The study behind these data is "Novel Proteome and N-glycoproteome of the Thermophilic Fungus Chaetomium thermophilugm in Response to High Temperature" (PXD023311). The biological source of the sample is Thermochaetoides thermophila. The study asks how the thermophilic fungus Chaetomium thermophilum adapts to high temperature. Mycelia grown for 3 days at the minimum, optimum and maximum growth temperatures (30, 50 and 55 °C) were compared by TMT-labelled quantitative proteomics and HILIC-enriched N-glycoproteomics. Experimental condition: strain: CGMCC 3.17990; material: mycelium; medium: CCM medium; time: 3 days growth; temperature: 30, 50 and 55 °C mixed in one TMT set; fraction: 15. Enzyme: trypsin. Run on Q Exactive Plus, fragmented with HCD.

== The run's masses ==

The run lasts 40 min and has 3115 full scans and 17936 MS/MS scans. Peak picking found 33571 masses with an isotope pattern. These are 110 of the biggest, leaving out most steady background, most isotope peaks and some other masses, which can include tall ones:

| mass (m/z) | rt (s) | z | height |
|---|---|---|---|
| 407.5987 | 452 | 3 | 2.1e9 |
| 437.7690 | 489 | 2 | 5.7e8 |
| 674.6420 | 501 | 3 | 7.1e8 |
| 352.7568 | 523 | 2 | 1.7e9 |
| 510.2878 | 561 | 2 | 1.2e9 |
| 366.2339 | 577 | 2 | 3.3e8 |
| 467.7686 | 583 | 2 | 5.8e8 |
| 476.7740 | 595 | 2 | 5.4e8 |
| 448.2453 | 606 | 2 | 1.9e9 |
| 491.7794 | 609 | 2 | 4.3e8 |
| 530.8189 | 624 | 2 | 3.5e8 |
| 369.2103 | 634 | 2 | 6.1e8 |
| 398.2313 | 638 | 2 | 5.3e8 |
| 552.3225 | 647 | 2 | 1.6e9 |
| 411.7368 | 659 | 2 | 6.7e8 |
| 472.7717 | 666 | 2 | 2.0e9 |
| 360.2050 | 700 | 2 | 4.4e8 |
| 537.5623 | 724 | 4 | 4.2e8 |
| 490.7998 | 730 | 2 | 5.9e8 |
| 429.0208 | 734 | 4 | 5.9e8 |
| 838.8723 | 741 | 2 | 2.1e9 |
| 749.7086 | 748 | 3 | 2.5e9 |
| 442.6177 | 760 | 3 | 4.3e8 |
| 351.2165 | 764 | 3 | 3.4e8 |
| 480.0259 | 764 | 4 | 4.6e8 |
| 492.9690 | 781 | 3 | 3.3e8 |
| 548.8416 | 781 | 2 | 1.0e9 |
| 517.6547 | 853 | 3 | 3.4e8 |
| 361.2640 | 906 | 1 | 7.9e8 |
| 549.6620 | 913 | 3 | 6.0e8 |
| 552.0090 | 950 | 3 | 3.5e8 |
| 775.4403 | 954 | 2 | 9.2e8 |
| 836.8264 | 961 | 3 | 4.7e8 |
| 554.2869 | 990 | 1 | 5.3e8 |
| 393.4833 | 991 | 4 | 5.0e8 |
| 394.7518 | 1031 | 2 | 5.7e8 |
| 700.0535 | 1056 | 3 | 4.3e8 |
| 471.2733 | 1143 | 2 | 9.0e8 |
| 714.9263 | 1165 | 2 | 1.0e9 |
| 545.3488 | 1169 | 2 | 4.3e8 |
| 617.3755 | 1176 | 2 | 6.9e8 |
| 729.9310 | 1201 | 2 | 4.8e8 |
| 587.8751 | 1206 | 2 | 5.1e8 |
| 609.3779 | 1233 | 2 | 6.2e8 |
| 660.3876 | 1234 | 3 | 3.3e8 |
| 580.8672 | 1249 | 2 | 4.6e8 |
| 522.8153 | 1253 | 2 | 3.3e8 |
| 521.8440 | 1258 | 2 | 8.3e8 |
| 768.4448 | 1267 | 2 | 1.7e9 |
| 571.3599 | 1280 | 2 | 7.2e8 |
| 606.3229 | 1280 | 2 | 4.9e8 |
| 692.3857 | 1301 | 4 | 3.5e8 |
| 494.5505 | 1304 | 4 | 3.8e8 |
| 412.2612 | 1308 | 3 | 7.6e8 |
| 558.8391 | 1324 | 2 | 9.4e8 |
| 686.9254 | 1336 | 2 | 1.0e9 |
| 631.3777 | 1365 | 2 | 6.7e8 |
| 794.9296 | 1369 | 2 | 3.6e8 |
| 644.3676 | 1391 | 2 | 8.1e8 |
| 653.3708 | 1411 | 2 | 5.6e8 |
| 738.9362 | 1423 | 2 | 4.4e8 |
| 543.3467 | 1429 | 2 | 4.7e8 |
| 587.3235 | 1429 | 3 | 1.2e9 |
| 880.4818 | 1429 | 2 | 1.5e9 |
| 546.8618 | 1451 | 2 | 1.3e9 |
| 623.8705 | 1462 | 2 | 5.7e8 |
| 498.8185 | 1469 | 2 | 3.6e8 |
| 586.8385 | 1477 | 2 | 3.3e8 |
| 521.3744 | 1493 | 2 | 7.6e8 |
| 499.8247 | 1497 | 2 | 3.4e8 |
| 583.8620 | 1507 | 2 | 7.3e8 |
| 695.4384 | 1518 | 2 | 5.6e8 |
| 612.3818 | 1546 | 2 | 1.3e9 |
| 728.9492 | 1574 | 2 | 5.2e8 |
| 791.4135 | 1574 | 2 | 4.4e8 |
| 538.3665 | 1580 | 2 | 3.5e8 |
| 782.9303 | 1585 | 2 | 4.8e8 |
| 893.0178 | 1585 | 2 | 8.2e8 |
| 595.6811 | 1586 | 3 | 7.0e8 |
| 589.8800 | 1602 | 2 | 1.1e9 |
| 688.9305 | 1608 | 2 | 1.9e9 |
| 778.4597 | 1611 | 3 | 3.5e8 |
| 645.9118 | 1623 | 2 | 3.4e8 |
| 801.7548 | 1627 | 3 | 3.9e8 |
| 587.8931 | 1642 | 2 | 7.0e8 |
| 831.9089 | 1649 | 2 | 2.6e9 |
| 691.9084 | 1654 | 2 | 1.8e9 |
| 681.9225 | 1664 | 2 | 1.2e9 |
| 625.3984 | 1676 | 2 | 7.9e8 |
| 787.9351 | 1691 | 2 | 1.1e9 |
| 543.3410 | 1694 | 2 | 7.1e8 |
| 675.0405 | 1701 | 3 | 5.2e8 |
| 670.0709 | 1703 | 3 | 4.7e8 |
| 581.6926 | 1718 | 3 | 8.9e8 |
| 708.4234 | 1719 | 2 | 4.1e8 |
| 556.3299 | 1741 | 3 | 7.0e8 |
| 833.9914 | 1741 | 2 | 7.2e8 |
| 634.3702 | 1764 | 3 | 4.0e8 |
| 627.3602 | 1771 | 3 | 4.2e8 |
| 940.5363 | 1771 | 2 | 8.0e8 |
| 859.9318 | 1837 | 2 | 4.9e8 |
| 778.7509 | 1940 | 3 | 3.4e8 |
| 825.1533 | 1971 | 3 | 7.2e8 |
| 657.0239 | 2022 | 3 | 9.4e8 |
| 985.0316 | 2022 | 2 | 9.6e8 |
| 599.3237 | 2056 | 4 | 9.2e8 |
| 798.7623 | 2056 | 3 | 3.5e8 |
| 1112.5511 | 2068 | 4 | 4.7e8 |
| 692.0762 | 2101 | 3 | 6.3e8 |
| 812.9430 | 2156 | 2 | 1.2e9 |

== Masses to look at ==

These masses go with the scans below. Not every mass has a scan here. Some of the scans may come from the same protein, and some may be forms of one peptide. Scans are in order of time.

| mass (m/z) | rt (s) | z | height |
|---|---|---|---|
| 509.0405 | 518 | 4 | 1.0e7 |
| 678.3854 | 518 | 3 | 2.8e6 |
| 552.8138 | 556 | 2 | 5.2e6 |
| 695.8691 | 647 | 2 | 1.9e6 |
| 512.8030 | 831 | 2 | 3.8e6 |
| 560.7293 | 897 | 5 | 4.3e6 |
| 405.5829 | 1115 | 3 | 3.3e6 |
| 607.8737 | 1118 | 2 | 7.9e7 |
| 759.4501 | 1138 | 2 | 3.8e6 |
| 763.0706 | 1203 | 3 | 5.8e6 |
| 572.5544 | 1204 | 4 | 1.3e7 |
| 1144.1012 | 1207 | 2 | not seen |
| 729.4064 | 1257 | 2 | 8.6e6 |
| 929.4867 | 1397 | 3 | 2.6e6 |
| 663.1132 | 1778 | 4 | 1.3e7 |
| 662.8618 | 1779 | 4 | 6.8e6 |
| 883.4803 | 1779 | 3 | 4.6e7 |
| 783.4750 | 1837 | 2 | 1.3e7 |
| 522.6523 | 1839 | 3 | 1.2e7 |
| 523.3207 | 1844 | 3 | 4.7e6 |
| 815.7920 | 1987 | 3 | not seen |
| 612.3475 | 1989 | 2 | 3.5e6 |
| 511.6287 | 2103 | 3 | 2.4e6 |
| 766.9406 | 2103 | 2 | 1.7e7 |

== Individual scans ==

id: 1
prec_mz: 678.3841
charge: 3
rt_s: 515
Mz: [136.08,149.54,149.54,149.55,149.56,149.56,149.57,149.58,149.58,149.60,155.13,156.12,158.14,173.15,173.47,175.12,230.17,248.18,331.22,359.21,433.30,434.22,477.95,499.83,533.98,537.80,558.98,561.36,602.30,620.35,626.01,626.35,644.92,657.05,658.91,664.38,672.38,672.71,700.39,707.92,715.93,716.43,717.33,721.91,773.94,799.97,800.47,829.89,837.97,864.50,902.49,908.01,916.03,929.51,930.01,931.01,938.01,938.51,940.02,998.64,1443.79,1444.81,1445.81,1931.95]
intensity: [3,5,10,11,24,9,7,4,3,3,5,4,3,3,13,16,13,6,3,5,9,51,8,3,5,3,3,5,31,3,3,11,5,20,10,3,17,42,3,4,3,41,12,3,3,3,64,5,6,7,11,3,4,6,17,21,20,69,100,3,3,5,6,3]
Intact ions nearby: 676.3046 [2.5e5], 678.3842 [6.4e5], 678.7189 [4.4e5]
Best hit: [TMT6plex]-EQDK[TMT6plex]K[TMT6plex]PADQMR, near certain
From: Putative SCP160 protein (CTHT_0044100, G0S906, Chaetomium thermophilum)
Annotation:
- 800.47: b8++
- 434.22: y3
- 672.71: precursor-NH3+++
- 716.43: y8++
- 602.30: b3
- 930.01: b10++
- 672.38: precursor-H2O+++
- 175.12: y1
- 230.17: intact tag
- 717.33: y6
- 658.91: b5++
- 477.95: y8+++
- 864.50: b9++
- 837.97: y10++
- 359.21: b1
- 707.92: y8-NH3++
- 558.98: y10+++
- 537.80: y7++
- 331.22: a1
- 773.94: y9++

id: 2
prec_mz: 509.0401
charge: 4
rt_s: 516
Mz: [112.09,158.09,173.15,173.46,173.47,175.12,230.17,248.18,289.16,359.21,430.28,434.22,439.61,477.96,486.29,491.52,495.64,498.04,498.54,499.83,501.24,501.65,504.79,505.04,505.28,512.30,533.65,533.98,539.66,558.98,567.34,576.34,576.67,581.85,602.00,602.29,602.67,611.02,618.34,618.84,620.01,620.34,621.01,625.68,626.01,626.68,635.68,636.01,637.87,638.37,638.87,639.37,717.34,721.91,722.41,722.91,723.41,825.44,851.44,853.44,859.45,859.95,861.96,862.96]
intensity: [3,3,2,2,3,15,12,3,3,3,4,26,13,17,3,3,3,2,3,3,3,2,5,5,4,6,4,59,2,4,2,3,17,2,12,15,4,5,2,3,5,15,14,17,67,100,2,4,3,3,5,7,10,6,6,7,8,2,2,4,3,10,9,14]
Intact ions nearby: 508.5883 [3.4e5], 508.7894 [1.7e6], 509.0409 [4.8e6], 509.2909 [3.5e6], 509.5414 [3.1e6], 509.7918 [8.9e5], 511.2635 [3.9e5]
Same neutral mass as scan 1, at another charge and at about the same time. Shared peaks include scan 1's b1, y1, y3, y6, y8+++ and y10+++.
Best hit: [TMT6plex]-EQDK[TMT6plex]K[TMT6plex]PADQMR, very likely
From: Putative SCP160 protein (CTHT_0044100, G0S906, Chaetomium thermophilum)
Annotation:
- 533.98: b8+++
- 434.22: y3
- 576.67: b9+++
- 477.96: y8+++
- 175.12: y1
- 620.34: b10+++
- 439.61: b5+++
- 230.17: intact tag
- 717.34: y6
- 504.79: precursor-NH3++++
- 505.04: precursor-NH3++++ M+1
- 558.98: y10+++
- 158.09: y1-NH3
- 495.64: b7+++
- 359.21: b1
- 112.09: imm. R-NH3

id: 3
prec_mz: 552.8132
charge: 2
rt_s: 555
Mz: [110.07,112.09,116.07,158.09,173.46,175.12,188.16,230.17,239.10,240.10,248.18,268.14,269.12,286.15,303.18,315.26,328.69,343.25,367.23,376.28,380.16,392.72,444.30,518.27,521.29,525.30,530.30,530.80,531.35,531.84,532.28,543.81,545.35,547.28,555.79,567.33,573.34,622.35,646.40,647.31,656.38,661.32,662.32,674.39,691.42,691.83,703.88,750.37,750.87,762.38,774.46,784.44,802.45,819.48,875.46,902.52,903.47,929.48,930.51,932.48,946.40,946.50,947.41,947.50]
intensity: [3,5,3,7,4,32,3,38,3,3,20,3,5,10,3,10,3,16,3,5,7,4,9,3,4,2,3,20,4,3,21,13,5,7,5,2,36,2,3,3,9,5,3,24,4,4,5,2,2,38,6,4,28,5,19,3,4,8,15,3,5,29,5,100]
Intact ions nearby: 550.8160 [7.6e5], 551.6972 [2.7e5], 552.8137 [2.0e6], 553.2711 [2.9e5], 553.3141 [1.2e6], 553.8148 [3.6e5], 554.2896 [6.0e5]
Best hit: [TMT6plex]-LTETQQR, near certain
From: Phosphoglycerate mutase family-like protein (CTHT_0044310, G0S927, Chaetomium thermophilum)
Annotation:
- 230.17: intact tag
- 762.38: y6
- 573.34: b3
- 175.12: y1
- 802.45: b5
- 674.39: b4
- 532.28: y4
- 343.25: b1
- 930.51: b6
- 543.81: precursor-H2O++
- 315.26: a1
- 286.15: y2-NH3
- 656.38: b4-H2O
- 444.30: b2
- 158.09: y1-NH3
- 774.46: a5
- 661.32: y5
- 545.35: a3
- 112.09: imm. R-NH3
- 784.44: b5-H2O
- 646.40: a4
- 303.18: y2

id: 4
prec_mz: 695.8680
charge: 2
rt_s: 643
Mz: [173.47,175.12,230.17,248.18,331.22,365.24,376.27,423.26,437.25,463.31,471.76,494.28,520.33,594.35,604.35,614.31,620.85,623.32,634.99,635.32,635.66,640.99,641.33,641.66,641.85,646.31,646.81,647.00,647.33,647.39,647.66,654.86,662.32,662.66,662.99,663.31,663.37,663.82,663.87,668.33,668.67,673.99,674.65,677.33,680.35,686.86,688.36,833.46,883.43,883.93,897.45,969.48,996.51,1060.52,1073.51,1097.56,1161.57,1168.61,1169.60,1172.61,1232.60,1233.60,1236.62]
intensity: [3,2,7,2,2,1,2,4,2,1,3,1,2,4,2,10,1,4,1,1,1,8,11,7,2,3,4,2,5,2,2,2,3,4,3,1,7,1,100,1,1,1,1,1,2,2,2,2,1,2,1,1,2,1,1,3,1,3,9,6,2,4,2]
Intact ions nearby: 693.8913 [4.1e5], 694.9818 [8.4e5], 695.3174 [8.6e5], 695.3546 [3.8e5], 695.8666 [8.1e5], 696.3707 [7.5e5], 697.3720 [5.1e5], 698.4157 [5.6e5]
Best hit: [TMT6plex]-TYGETM[Oxidation]SK[TMT6plex], very likely
From: Vacuolar protein sorting-associated protein 27 (CTHT_0044300, G0S926, Chaetomium thermophilum)
Annotation:
- 663.87: precursor-CH4SO++
- 230.17: intact tag
- 331.22: b1
- 686.86: precursor-H2O++
- 996.51: y7-CH4SO
- 680.35: b4
- 376.27: y1
- 833.46: y6-CH4SO
- 647.39: y4-CH4SO
- 897.45: y6
- 1060.52: y7
- 494.28: b2
- 463.31: y2

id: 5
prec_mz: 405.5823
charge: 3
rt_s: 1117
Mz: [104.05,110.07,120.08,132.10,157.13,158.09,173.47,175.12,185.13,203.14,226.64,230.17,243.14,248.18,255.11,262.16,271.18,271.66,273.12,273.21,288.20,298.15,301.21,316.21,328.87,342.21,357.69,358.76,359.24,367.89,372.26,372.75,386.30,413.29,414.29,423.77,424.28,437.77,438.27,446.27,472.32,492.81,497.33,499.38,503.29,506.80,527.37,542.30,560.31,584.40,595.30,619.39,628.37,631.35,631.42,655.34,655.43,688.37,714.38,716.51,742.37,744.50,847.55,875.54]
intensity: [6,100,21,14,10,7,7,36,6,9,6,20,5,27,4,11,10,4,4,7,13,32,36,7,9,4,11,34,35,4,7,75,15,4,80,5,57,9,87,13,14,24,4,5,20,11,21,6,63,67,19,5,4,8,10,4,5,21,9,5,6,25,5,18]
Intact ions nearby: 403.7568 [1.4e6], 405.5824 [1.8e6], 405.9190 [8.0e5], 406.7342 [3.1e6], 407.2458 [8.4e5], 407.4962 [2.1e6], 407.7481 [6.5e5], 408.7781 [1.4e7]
Best hit: [TMT6plex]-ALIGAGGSALR, very likely
From: Putative SCP160 protein (CTHT_0044100, G0S906, Chaetomium thermophilum)
Annotation:
- 414.29: b2
- 584.40: b4
- 560.31: y6
- 301.21: b1
- 175.12: y1
- 359.24: y3
- 527.37: b3
- 688.37: y8
- 503.29: y5
- 230.17: intact tag
- 386.30: a2
- 288.20: y2
- 446.27: y4
- 271.18: y2-NH3
- 631.35: y7
- 158.09: y1-NH3
- 273.21: a1
- 542.30: y6-H2O
- 499.38: a3
- 243.14: y5-H2O++
- 655.43: b5
- 273.12: int. AGGS
- 271.66: y6-H2O++
- 342.21: y3-NH3

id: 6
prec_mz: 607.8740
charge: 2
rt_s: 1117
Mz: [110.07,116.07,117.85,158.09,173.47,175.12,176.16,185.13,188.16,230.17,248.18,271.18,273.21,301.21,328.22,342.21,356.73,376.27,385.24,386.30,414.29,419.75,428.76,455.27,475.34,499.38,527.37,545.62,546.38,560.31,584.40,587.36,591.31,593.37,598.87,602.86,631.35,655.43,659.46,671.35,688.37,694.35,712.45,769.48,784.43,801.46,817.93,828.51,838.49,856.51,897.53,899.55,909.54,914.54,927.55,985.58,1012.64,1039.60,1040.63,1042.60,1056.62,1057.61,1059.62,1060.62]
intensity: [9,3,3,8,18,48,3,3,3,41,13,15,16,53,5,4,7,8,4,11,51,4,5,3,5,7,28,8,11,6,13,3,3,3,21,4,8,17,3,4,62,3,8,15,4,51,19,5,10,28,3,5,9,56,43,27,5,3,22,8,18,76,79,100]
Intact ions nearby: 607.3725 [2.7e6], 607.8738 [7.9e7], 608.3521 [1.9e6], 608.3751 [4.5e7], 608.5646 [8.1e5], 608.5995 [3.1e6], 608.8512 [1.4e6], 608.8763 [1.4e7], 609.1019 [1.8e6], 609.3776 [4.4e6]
Same neutral mass as scan 5, at another charge and at about the same time. Shared peaks include that scan's b2, b3, b4, b5, y1, y6, y7 and y8.
Best hit: [TMT6plex]-ALIGAGGSALR, near certain
From: Putative SCP160 protein (CTHT_0044100, G0S906, Chaetomium thermophilum)
Annotation:
- 688.37: y8
- 914.54: y10
- 301.21: b1
- 801.46: y9
- 414.29: b2
- 175.12: y1
- 927.55: b9
- 230.17: intact tag
- 527.37: b3
- 856.51: b8
- 1040.63: b10
- 598.87: precursor-H2O++
- 655.43: b5
- 273.21: a1
- 769.48: b7
- 271.18: y2-NH3
- 584.40: b4
- 386.30: a2
- 838.49: b8-H2O
- 909.54: b9-H2O
- 631.35: y7
- 158.09: y1-NH3
- 712.45: b6
- 499.38: a3
- 560.31: y6
- 899.55: a9
- 1012.64: a10
- 828.51: a8
- 342.21: y3-NH3
- 671.35: y8-NH3
- 784.43: y9-NH3
- 185.13: int. AL

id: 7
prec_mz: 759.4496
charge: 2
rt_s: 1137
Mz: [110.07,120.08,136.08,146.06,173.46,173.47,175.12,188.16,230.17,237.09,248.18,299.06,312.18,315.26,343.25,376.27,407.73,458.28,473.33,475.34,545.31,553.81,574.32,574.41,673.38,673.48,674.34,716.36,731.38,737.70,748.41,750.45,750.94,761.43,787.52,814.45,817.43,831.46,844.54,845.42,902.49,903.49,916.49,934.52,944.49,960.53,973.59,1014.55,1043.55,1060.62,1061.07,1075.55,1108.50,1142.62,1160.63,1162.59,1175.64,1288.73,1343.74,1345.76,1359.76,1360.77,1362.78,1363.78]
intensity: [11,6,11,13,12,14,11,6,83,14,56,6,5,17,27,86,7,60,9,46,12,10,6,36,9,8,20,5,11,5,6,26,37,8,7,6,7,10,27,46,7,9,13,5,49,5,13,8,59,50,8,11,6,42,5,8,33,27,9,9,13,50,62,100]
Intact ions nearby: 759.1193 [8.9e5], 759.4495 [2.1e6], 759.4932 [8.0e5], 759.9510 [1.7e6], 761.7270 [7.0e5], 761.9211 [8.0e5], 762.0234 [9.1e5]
Best hit: [TMT6plex]-LDSEGNVVVK[TMT6plex], near certain
From: Vacuolar membrane-associated protein IML1 (CTHT_0033540, G0S5T4, Chaetomium thermophilum)
Annotation:
- 376.27: y1
- 230.17: intact tag
- 458.28: b2
- 1043.55: b8
- 1060.62: y8
- 944.49: b7
- 845.42: b6
- 475.34: y2
- 1142.62: b9
- 750.94: precursor-NH3++
- 574.41: y3
- 1175.64: y9
- 844.54: y6
- 343.25: b1
- 750.45: precursor-H2O++
- 315.26: a1
- 916.49: a7
- 973.59: y7
- 545.31: b3
- 731.38: b5
- 673.48: y4
- 787.52: y5
- 817.43: a6

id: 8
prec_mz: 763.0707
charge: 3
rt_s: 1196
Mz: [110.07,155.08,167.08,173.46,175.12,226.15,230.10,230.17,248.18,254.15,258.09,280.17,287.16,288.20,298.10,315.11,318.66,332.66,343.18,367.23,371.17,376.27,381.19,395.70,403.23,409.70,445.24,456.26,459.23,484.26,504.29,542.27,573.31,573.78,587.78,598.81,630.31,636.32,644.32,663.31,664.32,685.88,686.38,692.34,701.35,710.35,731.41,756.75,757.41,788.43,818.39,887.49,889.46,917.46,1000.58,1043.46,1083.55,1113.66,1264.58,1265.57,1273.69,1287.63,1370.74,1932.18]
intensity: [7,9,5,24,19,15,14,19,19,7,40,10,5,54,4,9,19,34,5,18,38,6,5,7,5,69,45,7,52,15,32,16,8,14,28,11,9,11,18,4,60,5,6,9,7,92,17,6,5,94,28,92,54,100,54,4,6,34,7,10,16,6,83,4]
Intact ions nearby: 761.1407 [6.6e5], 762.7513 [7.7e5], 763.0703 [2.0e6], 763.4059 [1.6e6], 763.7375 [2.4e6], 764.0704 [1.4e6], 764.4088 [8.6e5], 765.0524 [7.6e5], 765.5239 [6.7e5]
Best hit: [TMT6plex]-HHC[Carbamidomethyl]PGVPC[Carbamidomethyl]LIVGTQVDLR, near certain
From: Cell division control protein 42-like protein (CTHT_0069960, G0SHG7, Chaetomium thermophilum)
Annotation:
- 917.46: b6
- 788.43: y7
- 887.49: y8
- 1370.74: y12
- 409.70: b5++
- 664.32: b3
- 288.20: y2
- 1000.58: y9
- 889.46: a6
- 459.23: b6++
- 258.09: int. C[Carbamidomethyl]P
- 371.17: int. PC[Carbamidomethyl]L
- 332.66: b3++
- 1113.66: y10
- 504.29: b2
- 818.39: b5
- 587.78: b8++
- 230.17: intact tag
- 175.12: y1
- 367.23: b1
- 644.32: b9++
- 731.41: y6
- 1273.69: y11
- 484.26: int. PC[Carbamidomethyl]LI
- 230.10: int. C[Carbamidomethyl]P-CO
- 636.32: a3
- 315.11: int. C[Carbamidomethyl]PG
- 155.08: int. PG
- 254.15: int. PGV
- 110.07: imm. H
- 1287.63: b9
- 686.38: y12++ M+1
- 381.19: b4++
- 685.88: y12++
- 403.23: y3
- 298.10: int. HC[Carbamidomethyl]

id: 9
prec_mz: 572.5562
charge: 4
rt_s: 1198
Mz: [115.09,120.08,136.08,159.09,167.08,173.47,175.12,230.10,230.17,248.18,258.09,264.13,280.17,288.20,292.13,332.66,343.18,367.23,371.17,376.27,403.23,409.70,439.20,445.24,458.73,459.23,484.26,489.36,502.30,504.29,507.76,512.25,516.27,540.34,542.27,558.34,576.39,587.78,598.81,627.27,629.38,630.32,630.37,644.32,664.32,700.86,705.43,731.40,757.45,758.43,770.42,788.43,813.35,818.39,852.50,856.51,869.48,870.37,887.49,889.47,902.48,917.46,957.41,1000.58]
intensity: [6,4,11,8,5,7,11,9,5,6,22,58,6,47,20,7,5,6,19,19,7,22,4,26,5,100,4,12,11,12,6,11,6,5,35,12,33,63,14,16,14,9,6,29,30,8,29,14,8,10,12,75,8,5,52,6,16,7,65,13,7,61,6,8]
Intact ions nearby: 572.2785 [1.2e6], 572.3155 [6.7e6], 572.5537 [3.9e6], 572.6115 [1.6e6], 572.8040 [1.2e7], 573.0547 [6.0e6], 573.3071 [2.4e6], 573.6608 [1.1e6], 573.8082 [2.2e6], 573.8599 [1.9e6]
Same neutral mass as scan 8, at another charge and at about the same time. Recurring here: scan 8's b9++, y1, y2, y3, y6, y7, y8 and y9.
Best hit: [TMT6plex]-HHC[Carbamidomethyl]PGVPC[Carbamidomethyl]LIVGTQVDLR, near certain
From: Cell division control protein 42-like protein (CTHT_0069960, G0SHG7, Chaetomium thermophilum)
Annotation:
- 459.23: b6++
- 788.43: y7
- 887.49: y8
- 587.78: b8++
- 917.46: b6
- 288.20: y2
- 664.32: b3
- 644.32: b9++
- 409.70: b5++
- 258.09: int. C[Carbamidomethyl]P
- 371.17: int. PC[Carbamidomethyl]L
- 869.48: y8-H2O
- 731.40: y6
- 889.47: a6
- 770.42: y7-H2O
- 504.29: b2
- 175.12: y1
- 502.30: y4
- 230.10: int. C[Carbamidomethyl]P-CO
- 1000.58: y9
- 700.86: b10++
- 403.23: y3
- 332.66: b3++
- 367.23: b1
- 507.76: b7++
- 818.39: b5
- 230.17: intact tag
- 484.26: int. PC[Carbamidomethyl]LI

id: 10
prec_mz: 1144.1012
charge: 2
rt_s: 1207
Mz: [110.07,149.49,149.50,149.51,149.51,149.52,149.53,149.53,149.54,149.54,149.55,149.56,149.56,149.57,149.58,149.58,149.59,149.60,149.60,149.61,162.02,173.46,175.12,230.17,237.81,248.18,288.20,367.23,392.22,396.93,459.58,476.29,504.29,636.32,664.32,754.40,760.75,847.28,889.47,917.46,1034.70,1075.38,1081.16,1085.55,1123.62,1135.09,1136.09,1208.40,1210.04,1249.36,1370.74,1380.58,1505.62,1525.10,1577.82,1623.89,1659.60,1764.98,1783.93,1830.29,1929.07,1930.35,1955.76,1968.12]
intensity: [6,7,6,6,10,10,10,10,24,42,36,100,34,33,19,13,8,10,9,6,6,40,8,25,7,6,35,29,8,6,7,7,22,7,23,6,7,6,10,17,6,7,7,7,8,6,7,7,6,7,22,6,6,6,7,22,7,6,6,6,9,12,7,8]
The same neutral mass as scan 8, at another charge and at about the same time. The peaks in common include that scan's b1, b2, b3, b6, y1, y2 and y12.
Best hit: [TMT6plex]-HHC[Carbamidomethyl]PGVPC[Carbamidomethyl]LIVGTQVDLR, very likely
From: Cell division control protein 42-like protein (CTHT_0069960, G0SHG7, Chaetomium thermophilum)
Annotation:
- 288.20: y2
- 367.23: b1
- 230.17: intact tag
- 664.32: b3
- 1370.74: y12
- 504.29: b2
- 1623.89: y15
- 917.46: b6
- 175.12: y1
- 636.32: a3
- 476.29: a2
- 1135.09: precursor-H2O++
- 1783.93: y16
- 110.07: imm. H

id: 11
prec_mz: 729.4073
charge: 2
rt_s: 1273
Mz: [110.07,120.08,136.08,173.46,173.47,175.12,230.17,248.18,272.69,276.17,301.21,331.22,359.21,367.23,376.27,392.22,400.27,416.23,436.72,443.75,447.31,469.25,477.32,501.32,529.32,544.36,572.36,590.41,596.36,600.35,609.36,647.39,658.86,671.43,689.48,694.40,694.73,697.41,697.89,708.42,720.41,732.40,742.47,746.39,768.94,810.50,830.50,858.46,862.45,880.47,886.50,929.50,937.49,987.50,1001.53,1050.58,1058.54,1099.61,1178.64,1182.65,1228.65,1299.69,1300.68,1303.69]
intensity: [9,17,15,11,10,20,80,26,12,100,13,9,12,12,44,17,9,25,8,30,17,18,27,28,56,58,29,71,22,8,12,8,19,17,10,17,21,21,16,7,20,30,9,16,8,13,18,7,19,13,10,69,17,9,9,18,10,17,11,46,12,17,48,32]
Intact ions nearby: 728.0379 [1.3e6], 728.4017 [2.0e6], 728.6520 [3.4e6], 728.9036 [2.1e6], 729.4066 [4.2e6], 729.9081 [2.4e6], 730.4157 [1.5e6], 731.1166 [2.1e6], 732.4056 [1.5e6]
Best hit: [TMT6plex]-AVAEFDGYK[TMT6plex], likely
From: Putative ABC1 family protein (CTHT_0046450, G0S9M7, Chaetomium thermophilum), if the peptide is right
Annotation:
- 230.17: intact tag
- 376.27: y1
- 572.36: a4
- 596.36: y3
- 862.45: b6
- 120.08: imm. F
- 136.08: imm. Y
- 301.21: b1
- 1058.54: y7
- 400.27: b2
- 987.50: y6
- 600.35: b4
- 858.46: y5
Looks chimeric with: [TMT6plex]-EGIPAITGVDTR, 2+, precursor 729.41. Ions: y1 175.12, y2 276.17, b2 416.23, b3 529.32, b5 697.41, b6 810.50, y9 929.50, y11 1099.61, b10 1182.65

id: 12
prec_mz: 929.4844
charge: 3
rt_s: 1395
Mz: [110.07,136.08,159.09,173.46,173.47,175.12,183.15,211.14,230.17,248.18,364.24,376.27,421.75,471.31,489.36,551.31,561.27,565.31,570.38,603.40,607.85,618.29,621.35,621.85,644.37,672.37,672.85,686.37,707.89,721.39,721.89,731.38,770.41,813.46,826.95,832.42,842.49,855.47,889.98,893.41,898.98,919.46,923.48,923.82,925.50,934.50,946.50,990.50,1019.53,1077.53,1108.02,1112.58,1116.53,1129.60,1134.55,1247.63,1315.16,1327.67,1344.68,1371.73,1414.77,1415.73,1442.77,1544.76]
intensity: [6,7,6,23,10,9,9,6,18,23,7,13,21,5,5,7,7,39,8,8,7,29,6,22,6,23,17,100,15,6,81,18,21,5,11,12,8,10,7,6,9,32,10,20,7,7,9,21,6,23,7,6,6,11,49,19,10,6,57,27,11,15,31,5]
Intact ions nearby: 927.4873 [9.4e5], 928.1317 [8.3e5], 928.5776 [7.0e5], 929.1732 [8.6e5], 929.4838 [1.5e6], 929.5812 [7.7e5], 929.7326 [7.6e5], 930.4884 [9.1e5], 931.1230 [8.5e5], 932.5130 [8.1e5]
Best hit: [TMT6plex]-LLRDDGTEIEAPLGSASTLGGNSQR, near certain
From: Integral membrane protein (CTHT_0068630, G0SH43, Chaetomium thermophilum)
Annotation:
- 686.37: b10++
- 721.89: b11++
- 1344.68: y14
- 1134.55: y12
- 565.31: b8++
- 919.46: y9
- 1442.77: b11
- 618.29: y6
- 1371.73: b10
- 1077.53: y11
- 621.85: b9++
- 770.41: b12++
- 421.75: b5++
- 990.50: y10
- 923.82: precursor-NH3+++
- 1247.63: y13
- 731.38: y7
- 230.17: intact tag
- 672.85: y14++
- 1415.73: y15
- 832.42: y8
- 826.95: b13++
- 1129.60: b8
- 1414.77: a11
- 923.48: precursor-H2O+++
- 855.47: b14++
- 183.15: int. PL-CO
- 175.12: y1
- 898.98: b15++
- 842.49: b5
- 889.98: b15-H2O++
- 561.27: y5
- 925.50: b16-H2O++
- 934.50: b16++
- 364.24: b4++
- 1116.53: y12-H2O
- 1112.58: b8-NH3
- 1019.53: b18-H2O++
- 211.14: int. PL
- 1544.76: y16

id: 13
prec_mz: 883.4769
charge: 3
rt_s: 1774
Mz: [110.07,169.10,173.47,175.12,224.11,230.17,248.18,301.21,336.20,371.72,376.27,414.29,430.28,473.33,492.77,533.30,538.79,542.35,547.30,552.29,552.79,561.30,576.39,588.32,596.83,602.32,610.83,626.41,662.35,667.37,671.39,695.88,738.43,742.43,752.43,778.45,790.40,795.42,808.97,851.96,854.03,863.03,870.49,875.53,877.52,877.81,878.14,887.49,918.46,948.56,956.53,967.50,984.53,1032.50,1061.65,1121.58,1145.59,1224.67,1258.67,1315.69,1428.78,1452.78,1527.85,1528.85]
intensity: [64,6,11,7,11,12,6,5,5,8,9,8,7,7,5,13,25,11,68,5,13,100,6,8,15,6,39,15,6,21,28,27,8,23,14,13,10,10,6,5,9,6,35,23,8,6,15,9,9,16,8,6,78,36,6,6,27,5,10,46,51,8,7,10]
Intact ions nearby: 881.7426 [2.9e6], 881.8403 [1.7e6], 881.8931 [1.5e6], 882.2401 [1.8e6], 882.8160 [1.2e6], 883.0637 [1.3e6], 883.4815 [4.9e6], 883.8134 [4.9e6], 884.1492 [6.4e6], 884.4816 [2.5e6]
Best hit: [TMT6plex]-ALQEAQNHVLGLINQQESLASR, near certain
From: Putative SCP160 protein (CTHT_0044100, G0S906, Chaetomium thermophilum)
Annotation:
- 561.30: b8++
- 984.53: b7
- 110.07: imm. H
- 1428.78: y13
- 1315.69: y12
- 610.83: b9++
- 1032.50: y9
- 870.49: b6
- 671.39: b4
- 695.88: b11++
- 1145.59: y10
- 742.43: b5
- 667.37: b10++
- 878.14: precursor-NH3+++ M+1
- 752.43: b12++
- 533.30: y5
- 552.79: b8-NH3++
- 230.17: intact tag
- 542.35: b3
- 790.40: y7
- 1258.67: y11
- 1528.85: y14 M+1
- 918.46: y8
- 414.29: b2
- 956.53: a7
- 175.12: y1
- 1527.85: y14
- 602.32: b9-NH3++
- 662.35: y6
- 808.97: b13++
- 1121.58: b8
- 877.81: precursor-NH3+++
- 967.50: b7-NH3
- 301.21: b1
- 552.29: b8-H2O++

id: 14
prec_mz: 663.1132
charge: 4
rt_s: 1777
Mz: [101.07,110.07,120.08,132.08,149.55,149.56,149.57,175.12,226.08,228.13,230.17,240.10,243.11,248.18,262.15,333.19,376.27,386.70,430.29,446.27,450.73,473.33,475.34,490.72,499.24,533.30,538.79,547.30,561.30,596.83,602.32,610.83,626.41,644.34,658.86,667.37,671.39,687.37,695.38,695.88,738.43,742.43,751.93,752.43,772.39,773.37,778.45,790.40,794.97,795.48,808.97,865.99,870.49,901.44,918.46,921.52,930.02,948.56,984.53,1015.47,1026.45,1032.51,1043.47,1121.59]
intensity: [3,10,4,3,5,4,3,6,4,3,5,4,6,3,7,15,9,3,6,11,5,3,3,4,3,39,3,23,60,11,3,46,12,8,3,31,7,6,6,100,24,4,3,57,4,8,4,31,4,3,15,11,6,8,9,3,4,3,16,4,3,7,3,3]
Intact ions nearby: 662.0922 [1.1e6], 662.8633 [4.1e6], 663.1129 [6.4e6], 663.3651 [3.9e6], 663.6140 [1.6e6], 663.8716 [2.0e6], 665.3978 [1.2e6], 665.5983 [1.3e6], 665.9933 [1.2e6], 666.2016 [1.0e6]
Best hit: [TMT6plex]-ALQEAQNHVLGLINQQESLASR picked at isotope +1, near certain
From: Putative SCP160 protein (CTHT_0044100, G0S906, Chaetomium thermophilum)
Annotation:
- 695.88: b11++
- 561.30: b8++
- 752.43: b12++
- 610.83: b9++
- 533.30: y5
- 790.40: y7
- 667.37: b10++
- 984.53: b7
- 333.19: y3
- 808.97: b13++
- 446.27: y4
- 865.99: b14++
- 110.07: imm. H
- 918.46: y8
- 644.34: y6-H2O
- 773.37: y7-NH3
- 901.44: y8-NH3
- 1032.51: y9
- 262.15: y2
- 671.39: b4
- 175.12: y1
- 243.11: int. QN
- 870.49: b6
- 687.37: b11-NH3++
- 450.73: y8-H2O++
- 230.17: intact tag
- 742.43: b5
- 772.39: y7-H2O
- 930.02: b15++
- 1015.47: y9-NH3
- 386.70: y7-H2O++
- 228.13: int. IN
- 101.07: imm. Q
- 1121.59: b8
- 658.86: b10-NH3++
- 602.32: b9-NH3++

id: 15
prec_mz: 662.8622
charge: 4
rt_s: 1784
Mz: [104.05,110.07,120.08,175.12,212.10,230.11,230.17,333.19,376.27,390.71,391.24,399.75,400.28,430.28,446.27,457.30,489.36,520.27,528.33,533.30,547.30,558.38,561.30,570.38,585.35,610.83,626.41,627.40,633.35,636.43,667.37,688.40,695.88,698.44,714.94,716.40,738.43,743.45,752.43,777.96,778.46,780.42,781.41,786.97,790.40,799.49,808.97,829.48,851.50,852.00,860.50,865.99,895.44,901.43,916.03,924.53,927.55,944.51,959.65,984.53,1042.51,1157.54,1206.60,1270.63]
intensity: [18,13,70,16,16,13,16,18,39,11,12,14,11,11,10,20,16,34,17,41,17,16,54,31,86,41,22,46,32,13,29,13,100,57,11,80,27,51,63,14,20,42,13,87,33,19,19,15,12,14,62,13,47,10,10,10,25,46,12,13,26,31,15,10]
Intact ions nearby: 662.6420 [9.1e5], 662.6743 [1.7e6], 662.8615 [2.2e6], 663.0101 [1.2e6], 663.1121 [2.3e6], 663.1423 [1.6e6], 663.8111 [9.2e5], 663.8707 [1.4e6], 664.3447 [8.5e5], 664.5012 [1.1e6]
Same neutral mass as scan 13, at another charge and at about the same time. Shared peaks include that scan's b9++, b10++, b11++, b12++, b13++, y1, y5 and y7.
Best hit: [TMT6plex]-ALQEAQNHVLGLINQQESLASR, near certain
From: Putative SCP160 protein (CTHT_0044100, G0S906, Chaetomium thermophilum)
Annotation:
- 695.88: b11++
- 752.43: b12++
- 561.30: b8++
- 533.30: y5
- 610.83: b9++
- 790.40: y7
- 667.37: b10++
- 808.97: b13++
- 333.19: y3
- 175.12: y1
- 230.17: intact tag
- 984.53: b7
- 110.07: imm. H
- 865.99: b14++
- 901.43: y8-NH3
- 446.27: y4
Looks chimeric with: [TMT6plex]-QVLGATQFSGTPDRPILFLK[TMT6plex], 4+, precursor 662.39. Ions: y1 376.27, b2 457.30, y2 489.36, b3 570.38, b4 627.40, y3 636.43, b5 698.44, b6 799.49, b7 927.55, y6 959.65

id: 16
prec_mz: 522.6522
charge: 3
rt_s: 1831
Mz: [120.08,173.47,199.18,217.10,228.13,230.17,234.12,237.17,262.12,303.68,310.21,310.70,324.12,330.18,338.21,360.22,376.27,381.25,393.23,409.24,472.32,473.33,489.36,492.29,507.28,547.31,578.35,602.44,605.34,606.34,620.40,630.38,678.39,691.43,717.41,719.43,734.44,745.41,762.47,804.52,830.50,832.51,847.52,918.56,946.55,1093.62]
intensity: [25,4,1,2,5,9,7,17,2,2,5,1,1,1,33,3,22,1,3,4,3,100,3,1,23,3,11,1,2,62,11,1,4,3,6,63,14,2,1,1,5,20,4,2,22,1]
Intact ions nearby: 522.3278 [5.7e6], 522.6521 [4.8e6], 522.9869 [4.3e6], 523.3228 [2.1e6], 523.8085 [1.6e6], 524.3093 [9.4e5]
Best hit: [TMT6plex]-YNVLINFPK[TMT6plex], near certain
From: Putative SCP160 protein (CTHT_0044100, G0S906, Chaetomium thermophilum)
Annotation:
- 473.33: y2
- 719.43: b4
- 606.34: b3
- 120.08: imm. F
- 507.28: b2
- 946.55: b6
- 376.27: y1
- 832.51: b5
- 237.17: y2++
- 734.44: y4
- 578.35: a3
- 620.40: y3
- 230.17: intact tag
- 234.12: int. NF-CO
- 717.41: y4-NH3
- 228.13: int. IN
- 830.50: y5-NH3
- 847.52: y5
- 691.43: a4
- 393.23: b1
- 918.56: a6
- 262.12: int. NF
- 310.70: y3++
- 1093.62: b7
- 804.52: a5

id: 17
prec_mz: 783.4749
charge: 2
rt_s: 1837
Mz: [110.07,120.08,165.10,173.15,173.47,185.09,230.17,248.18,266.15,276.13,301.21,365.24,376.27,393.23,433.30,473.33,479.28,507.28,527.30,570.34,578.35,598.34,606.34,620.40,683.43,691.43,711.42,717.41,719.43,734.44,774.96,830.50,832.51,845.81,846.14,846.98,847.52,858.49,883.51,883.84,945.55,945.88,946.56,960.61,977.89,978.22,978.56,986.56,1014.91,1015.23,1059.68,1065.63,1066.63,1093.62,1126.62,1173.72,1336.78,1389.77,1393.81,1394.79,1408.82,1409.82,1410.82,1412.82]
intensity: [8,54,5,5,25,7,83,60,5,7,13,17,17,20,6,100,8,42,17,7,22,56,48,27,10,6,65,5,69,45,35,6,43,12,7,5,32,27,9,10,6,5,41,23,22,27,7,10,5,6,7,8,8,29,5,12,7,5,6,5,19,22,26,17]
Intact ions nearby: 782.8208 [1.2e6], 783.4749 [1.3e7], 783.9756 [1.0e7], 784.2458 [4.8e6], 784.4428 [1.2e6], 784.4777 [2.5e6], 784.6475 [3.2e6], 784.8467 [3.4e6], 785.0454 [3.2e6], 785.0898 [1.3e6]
Same neutral mass as scan 16, in a different charge state and at about the same time. The peaks in common include that scan's b5, b6, b7, y1, y2, y3, y4 and y5.
Best hit: [TMT6plex]-YNVLINFPK[TMT6plex], near certain
From: Putative SCP160 protein (CTHT_0044100, G0S906, Chaetomium thermophilum)
Annotation:
- 473.33: y2
- 230.17: intact tag
- 719.43: b4
- 120.08: imm. F
- 606.34: b3
- 734.44: y4
- 832.51: b5
- 507.28: b2
- 946.56: b6
- 774.96: precursor-NH3++
- 847.52: y5
- 1093.62: b7
- 620.40: y3
- 960.61: y6
- 578.35: a3
- 393.23: b1
- 376.27: y1
- 365.24: a1
- 1173.72: y8
- 1066.63: a7 M+1
- 479.28: a2
- 1065.63: a7
- 1059.68: y7
- 691.43: a4
- 830.50: y5-NH3
- 717.41: y4-NH3

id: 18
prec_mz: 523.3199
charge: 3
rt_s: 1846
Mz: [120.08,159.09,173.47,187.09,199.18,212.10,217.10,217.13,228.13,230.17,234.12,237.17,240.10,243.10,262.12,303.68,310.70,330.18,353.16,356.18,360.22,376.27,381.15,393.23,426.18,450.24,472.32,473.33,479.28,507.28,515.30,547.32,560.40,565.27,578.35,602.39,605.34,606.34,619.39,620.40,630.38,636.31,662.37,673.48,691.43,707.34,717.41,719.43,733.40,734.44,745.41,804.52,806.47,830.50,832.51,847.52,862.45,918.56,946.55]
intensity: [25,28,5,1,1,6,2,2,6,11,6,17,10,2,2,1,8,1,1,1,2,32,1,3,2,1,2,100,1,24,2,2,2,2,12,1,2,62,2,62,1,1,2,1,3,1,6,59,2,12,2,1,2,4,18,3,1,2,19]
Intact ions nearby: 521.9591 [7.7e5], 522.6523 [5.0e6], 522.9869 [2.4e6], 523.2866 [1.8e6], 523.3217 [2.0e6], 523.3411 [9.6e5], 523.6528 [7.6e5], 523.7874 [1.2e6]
Best hit: [TMT6plex]-YNVLINFPK[TMT6plex] picked at isotope +2, near certain
From: Putative SCP160 protein (CTHT_0044100, G0S906, Chaetomium thermophilum)
Annotation:
- 473.33: y2
- 620.40: y3
- 606.34: b3
- 719.43: b4
- 376.27: y1
- 120.08: imm. F
- 507.28: b2
- 946.55: b6
- 832.51: b5
- 237.17: y2++
- 578.35: a3
- 734.44: y4
- 230.17: intact tag
- 310.70: y3++
- 234.12: int. NF-CO
- 228.13: int. IN
- 717.41: y4-NH3
- 830.50: y5-NH3
- 847.52: y5
- 691.43: a4
- 393.23: b1
- 918.56: a6
- 262.12: int. NF
- 602.39: y3-H2O
- 479.28: a2
- 804.52: a5

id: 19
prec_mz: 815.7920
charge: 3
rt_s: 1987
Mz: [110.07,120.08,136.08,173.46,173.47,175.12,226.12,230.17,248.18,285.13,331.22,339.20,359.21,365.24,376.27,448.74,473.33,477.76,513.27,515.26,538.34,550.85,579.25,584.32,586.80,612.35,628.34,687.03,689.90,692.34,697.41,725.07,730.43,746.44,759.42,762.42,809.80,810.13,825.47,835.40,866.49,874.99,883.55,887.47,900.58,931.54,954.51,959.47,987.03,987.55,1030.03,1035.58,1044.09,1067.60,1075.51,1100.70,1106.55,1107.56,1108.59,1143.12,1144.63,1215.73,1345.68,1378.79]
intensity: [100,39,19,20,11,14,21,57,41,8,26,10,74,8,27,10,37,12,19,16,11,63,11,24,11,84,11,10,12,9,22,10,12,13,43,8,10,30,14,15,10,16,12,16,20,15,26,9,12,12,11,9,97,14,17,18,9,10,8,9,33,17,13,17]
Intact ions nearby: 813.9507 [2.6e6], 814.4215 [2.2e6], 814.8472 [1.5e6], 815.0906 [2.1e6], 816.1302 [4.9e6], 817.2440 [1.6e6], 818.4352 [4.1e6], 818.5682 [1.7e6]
Best hit: [TMT6plex]-EPQIQELYDSISALRPK[TMT6plex], near certain
From: Vacuolar protein sorting-associated protein 27 (CTHT_0044300, G0S926, Chaetomium thermophilum)
Annotation:
- 1044.09: y16++
- 359.21: b1
- 550.85: y8++
- 230.17: intact tag
- 473.33: y2
- 810.13: precursor-NH3+++
- 376.27: y1
- 954.51: b6
- 331.22: a1
- 584.32: b3
- 697.41: b4
- 226.12: int. PQ
- 900.58: y6
- 136.08: imm. Y
- 1100.70: y8
- 1215.73: y9
- 1378.79: y10
- 874.99: y13++
- 931.54: y14++
- 1067.60: b7
- 825.47: b5
- 746.44: y11++
- 1345.68: b9
- 689.90: y10++
- 883.55: y6-NH3
- 987.03: b15++
- 339.20: int. PQI
- 866.49: y13-NH3++
- 809.80: precursor-H2O+++
- 1035.58: y16-NH3++

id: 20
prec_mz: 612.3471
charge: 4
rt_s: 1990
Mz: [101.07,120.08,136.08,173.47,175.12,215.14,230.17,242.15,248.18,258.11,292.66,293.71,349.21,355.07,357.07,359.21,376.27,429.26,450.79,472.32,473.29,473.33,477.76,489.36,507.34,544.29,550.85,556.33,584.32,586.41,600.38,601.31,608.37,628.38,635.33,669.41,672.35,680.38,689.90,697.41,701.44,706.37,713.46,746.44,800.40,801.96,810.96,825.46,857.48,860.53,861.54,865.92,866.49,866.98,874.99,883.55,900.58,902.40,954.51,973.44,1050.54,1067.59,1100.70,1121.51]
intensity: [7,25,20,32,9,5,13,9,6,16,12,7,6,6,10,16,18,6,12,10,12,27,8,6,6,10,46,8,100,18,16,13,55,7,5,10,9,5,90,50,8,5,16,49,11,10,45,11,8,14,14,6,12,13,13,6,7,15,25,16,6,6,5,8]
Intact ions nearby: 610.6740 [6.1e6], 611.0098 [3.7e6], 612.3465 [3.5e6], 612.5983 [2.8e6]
Best hit: [TMT6plex]-EPQIQELYDSISALRPK[TMT6plex] picked at isotope +1, near certain
From: Vacuolar protein sorting-associated protein 27 (CTHT_0044300, G0S926, Chaetomium thermophilum)
Annotation:
- 584.32: b3
- 689.90: y10++
- 608.37: y9++
- 697.41: b4
- 746.44: y11++
- 550.85: y8++
- 810.96: y12++
- 473.33: y2
- 954.51: b6
- 136.08: imm. Y
- 376.27: y1
- 258.11: int. QE
- 359.21: b1
- 874.99: y13++
- 230.17: intact tag
- 450.79: y6++
- 825.46: b5
- 801.96: y12-H2O++
- 669.41: a4
- 242.15: int. QI
- 556.33: a3
- 101.07: imm. Q
- 900.58: y6
- 507.34: y7++
- 883.55: y6-NH3
- 1067.59: b7
- 1100.70: y8
- 680.38: b4-NH3

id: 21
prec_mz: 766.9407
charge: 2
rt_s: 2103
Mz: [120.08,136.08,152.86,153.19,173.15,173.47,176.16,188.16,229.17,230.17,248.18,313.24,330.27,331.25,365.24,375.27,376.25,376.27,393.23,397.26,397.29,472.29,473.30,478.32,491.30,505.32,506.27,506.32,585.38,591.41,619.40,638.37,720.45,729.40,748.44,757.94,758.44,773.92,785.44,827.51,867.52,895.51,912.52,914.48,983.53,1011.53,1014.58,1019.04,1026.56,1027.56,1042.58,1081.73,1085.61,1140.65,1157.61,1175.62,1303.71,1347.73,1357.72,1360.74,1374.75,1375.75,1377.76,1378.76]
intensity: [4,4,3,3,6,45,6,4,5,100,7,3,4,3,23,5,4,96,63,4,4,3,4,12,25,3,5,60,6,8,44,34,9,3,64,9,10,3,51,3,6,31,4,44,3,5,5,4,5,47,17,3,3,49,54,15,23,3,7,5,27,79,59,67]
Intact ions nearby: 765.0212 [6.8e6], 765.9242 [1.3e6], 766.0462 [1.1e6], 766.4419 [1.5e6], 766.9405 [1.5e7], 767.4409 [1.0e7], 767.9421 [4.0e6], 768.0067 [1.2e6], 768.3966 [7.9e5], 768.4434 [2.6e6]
Best hit: [TMT6plex]-YLLEFFDK[TMT6plex], near certain
From: HTH La-type RNA-binding domain-containing protein (CTHT_0009940, G0S0G5, Chaetomium thermophilum)
Annotation:
- 230.17: intact tag
- 376.27: y1
- 748.44: b4
- 393.23: b1
- 506.32: b2
- 1157.61: b7
- 785.44: y4
- 1140.65: y7
- 1027.56: y6
- 619.40: b3
- 914.48: y5
- 638.37: y3
- 895.51: b5
- 491.30: y2
- 365.24: a1
- 1042.58: b6
- 478.32: a2
- 758.44: precursor-H2O++ M+1
- 720.45: a4
- 757.94: precursor-H2O++
- 591.41: a3
- 867.52: a5
- 1014.58: a6
- 120.08: imm. F
- 136.08: imm. Y

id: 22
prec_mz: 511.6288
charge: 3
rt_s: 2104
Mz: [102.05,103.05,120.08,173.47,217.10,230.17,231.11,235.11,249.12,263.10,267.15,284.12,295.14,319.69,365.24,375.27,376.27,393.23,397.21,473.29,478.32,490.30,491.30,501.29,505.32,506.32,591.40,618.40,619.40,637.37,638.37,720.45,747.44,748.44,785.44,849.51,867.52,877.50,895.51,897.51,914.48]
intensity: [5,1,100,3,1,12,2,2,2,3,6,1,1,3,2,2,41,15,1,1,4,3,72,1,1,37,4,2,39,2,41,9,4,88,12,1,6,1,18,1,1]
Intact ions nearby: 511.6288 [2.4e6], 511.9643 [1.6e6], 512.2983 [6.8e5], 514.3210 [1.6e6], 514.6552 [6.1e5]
Same neutral mass as scan 21, at another charge and at about the same time. Shared peaks include scan 21's b3, b4, b5, y1, y2, y3, y4 and y5.
Best hit: [TMT6plex]-YLLEFFDK[TMT6plex], near certain
From: HTH La-type RNA-binding domain-containing protein (CTHT_0009940, G0S0G5, Chaetomium thermophilum)
Annotation:
- 120.08: imm. F
- 748.44: b4
- 491.30: y2
- 376.27: y1
- 638.37: y3
- 619.40: b3
- 506.32: b2
- 895.51: b5
- 393.23: b1
- 785.44: y4
- 230.17: intact tag
- 720.45: a4
- 267.15: int. FF-CO
- 867.52: a5
- 102.05: imm. E
- 478.32: a2
- 591.40: a3
- 319.69: y3++
- 263.10: int. FD
- 365.24: a1
- 235.11: int. FD-CO
- 914.48: y5
- 473.29: y2-H2O
- 295.14: int. FF
- 877.50: b5-H2O

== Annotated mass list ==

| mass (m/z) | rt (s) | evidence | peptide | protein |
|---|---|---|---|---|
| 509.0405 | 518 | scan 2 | [TMT6plex]-EQDK[TMT6plex]K[TMT6plex]PADQMR | Putative SCP160 protein (G0S906) |
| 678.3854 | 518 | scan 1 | [TMT6plex]-EQDK[TMT6plex]K[TMT6plex]PADQMR | Putative SCP160 protein (G0S906) |
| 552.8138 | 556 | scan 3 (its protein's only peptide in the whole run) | [TMT6plex]-LTETQQR | Phosphoglycerate mutase family-like protein (G0S927) (rests on one peptide) |
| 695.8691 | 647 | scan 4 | [TMT6plex]-TYGETM[Oxidation]SK[TMT6plex] | Vacuolar protein sorting-associated protein 27 (G0S926) |
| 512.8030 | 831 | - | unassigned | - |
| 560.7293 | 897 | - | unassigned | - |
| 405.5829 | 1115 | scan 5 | [TMT6plex]-ALIGAGGSALR | Putative SCP160 protein (G0S906) |
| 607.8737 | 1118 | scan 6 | [TMT6plex]-ALIGAGGSALR | Putative SCP160 protein (G0S906) |
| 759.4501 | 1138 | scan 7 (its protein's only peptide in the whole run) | [TMT6plex]-LDSEGNVVVK[TMT6plex] | Vacuolar membrane-associated protein IML1 (G0S5T4) (rests on one peptide) |
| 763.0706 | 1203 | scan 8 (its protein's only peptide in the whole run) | [TMT6plex]-HHC[Carbamidomethyl]PGVPC[Carbamidomethyl]LIVGTQVDLR | Cell division control protein 42-like protein (G0SHG7) (rests on one peptide) |
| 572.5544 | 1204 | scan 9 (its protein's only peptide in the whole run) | [TMT6plex]-HHC[Carbamidomethyl]PGVPC[Carbamidomethyl]LIVGTQVDLR | Cell division control protein 42-like protein (G0SHG7) (rests on one peptide) |
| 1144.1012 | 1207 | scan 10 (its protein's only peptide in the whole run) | [TMT6plex]-HHC[Carbamidomethyl]PGVPC[Carbamidomethyl]LIVGTQVDLR | Cell division control protein 42-like protein (G0SHG7) (rests on one peptide) |
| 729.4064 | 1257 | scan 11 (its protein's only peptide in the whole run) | [TMT6plex]-AVAEFDGYK[TMT6plex] (uncertain) | Putative ABC1 family protein (G0S9M7), if the peptide is right (rests on one peptide) |
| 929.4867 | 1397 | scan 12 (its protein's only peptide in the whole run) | [TMT6plex]-LLRDDGTEIEAPLGSASTLGGNSQR | Integral membrane protein (G0SH43) (rests on one peptide) |
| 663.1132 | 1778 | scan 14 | [TMT6plex]-ALQEAQNHVLGLINQQESLASR picked at isotope +1 | Putative SCP160 protein (G0S906) |
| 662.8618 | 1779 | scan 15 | [TMT6plex]-ALQEAQNHVLGLINQQESLASR | Putative SCP160 protein (G0S906) |
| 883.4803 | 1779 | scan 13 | [TMT6plex]-ALQEAQNHVLGLINQQESLASR | Putative SCP160 protein (G0S906) |
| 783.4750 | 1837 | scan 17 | [TMT6plex]-YNVLINFPK[TMT6plex] | Putative SCP160 protein (G0S906) |
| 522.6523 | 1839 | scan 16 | [TMT6plex]-YNVLINFPK[TMT6plex] | Putative SCP160 protein (G0S906) |
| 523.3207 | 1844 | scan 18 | [TMT6plex]-YNVLINFPK[TMT6plex] picked at isotope +2 | Putative SCP160 protein (G0S906) |
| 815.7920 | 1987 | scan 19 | [TMT6plex]-EPQIQELYDSISALRPK[TMT6plex] | Vacuolar protein sorting-associated protein 27 (G0S926) |
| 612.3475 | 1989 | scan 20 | [TMT6plex]-EPQIQELYDSISALRPK[TMT6plex] picked at isotope +1 | Vacuolar protein sorting-associated protein 27 (G0S926) |
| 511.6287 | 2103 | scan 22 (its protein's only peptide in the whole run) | [TMT6plex]-YLLEFFDK[TMT6plex] | HTH La-type RNA-binding domain-containing protein (G0S0G5) (rests on one peptide) |
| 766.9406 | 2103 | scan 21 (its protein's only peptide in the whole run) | [TMT6plex]-YLLEFFDK[TMT6plex] | HTH La-type RNA-binding domain-containing protein (G0S0G5) (rests on one peptide) |

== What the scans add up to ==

- Scans 1, 2, 5, 6, 13, 14, 15, 16, 17 and 18: 4 peptides of Putative SCP160 protein (CTHT_0044100, G0S906, Chaetomium thermophilum). These scans cover residues 609-630, 649-659, 797-805 and 947-957 of its 1279 residues.
- Scans 4, 19 and 20: 2 peptides of Vacuolar protein sorting-associated protein 27 (CTHT_0044300, G0S926, Chaetomium thermophilum). These scans cover residues 395-411 and 415-422 of its 755 residues.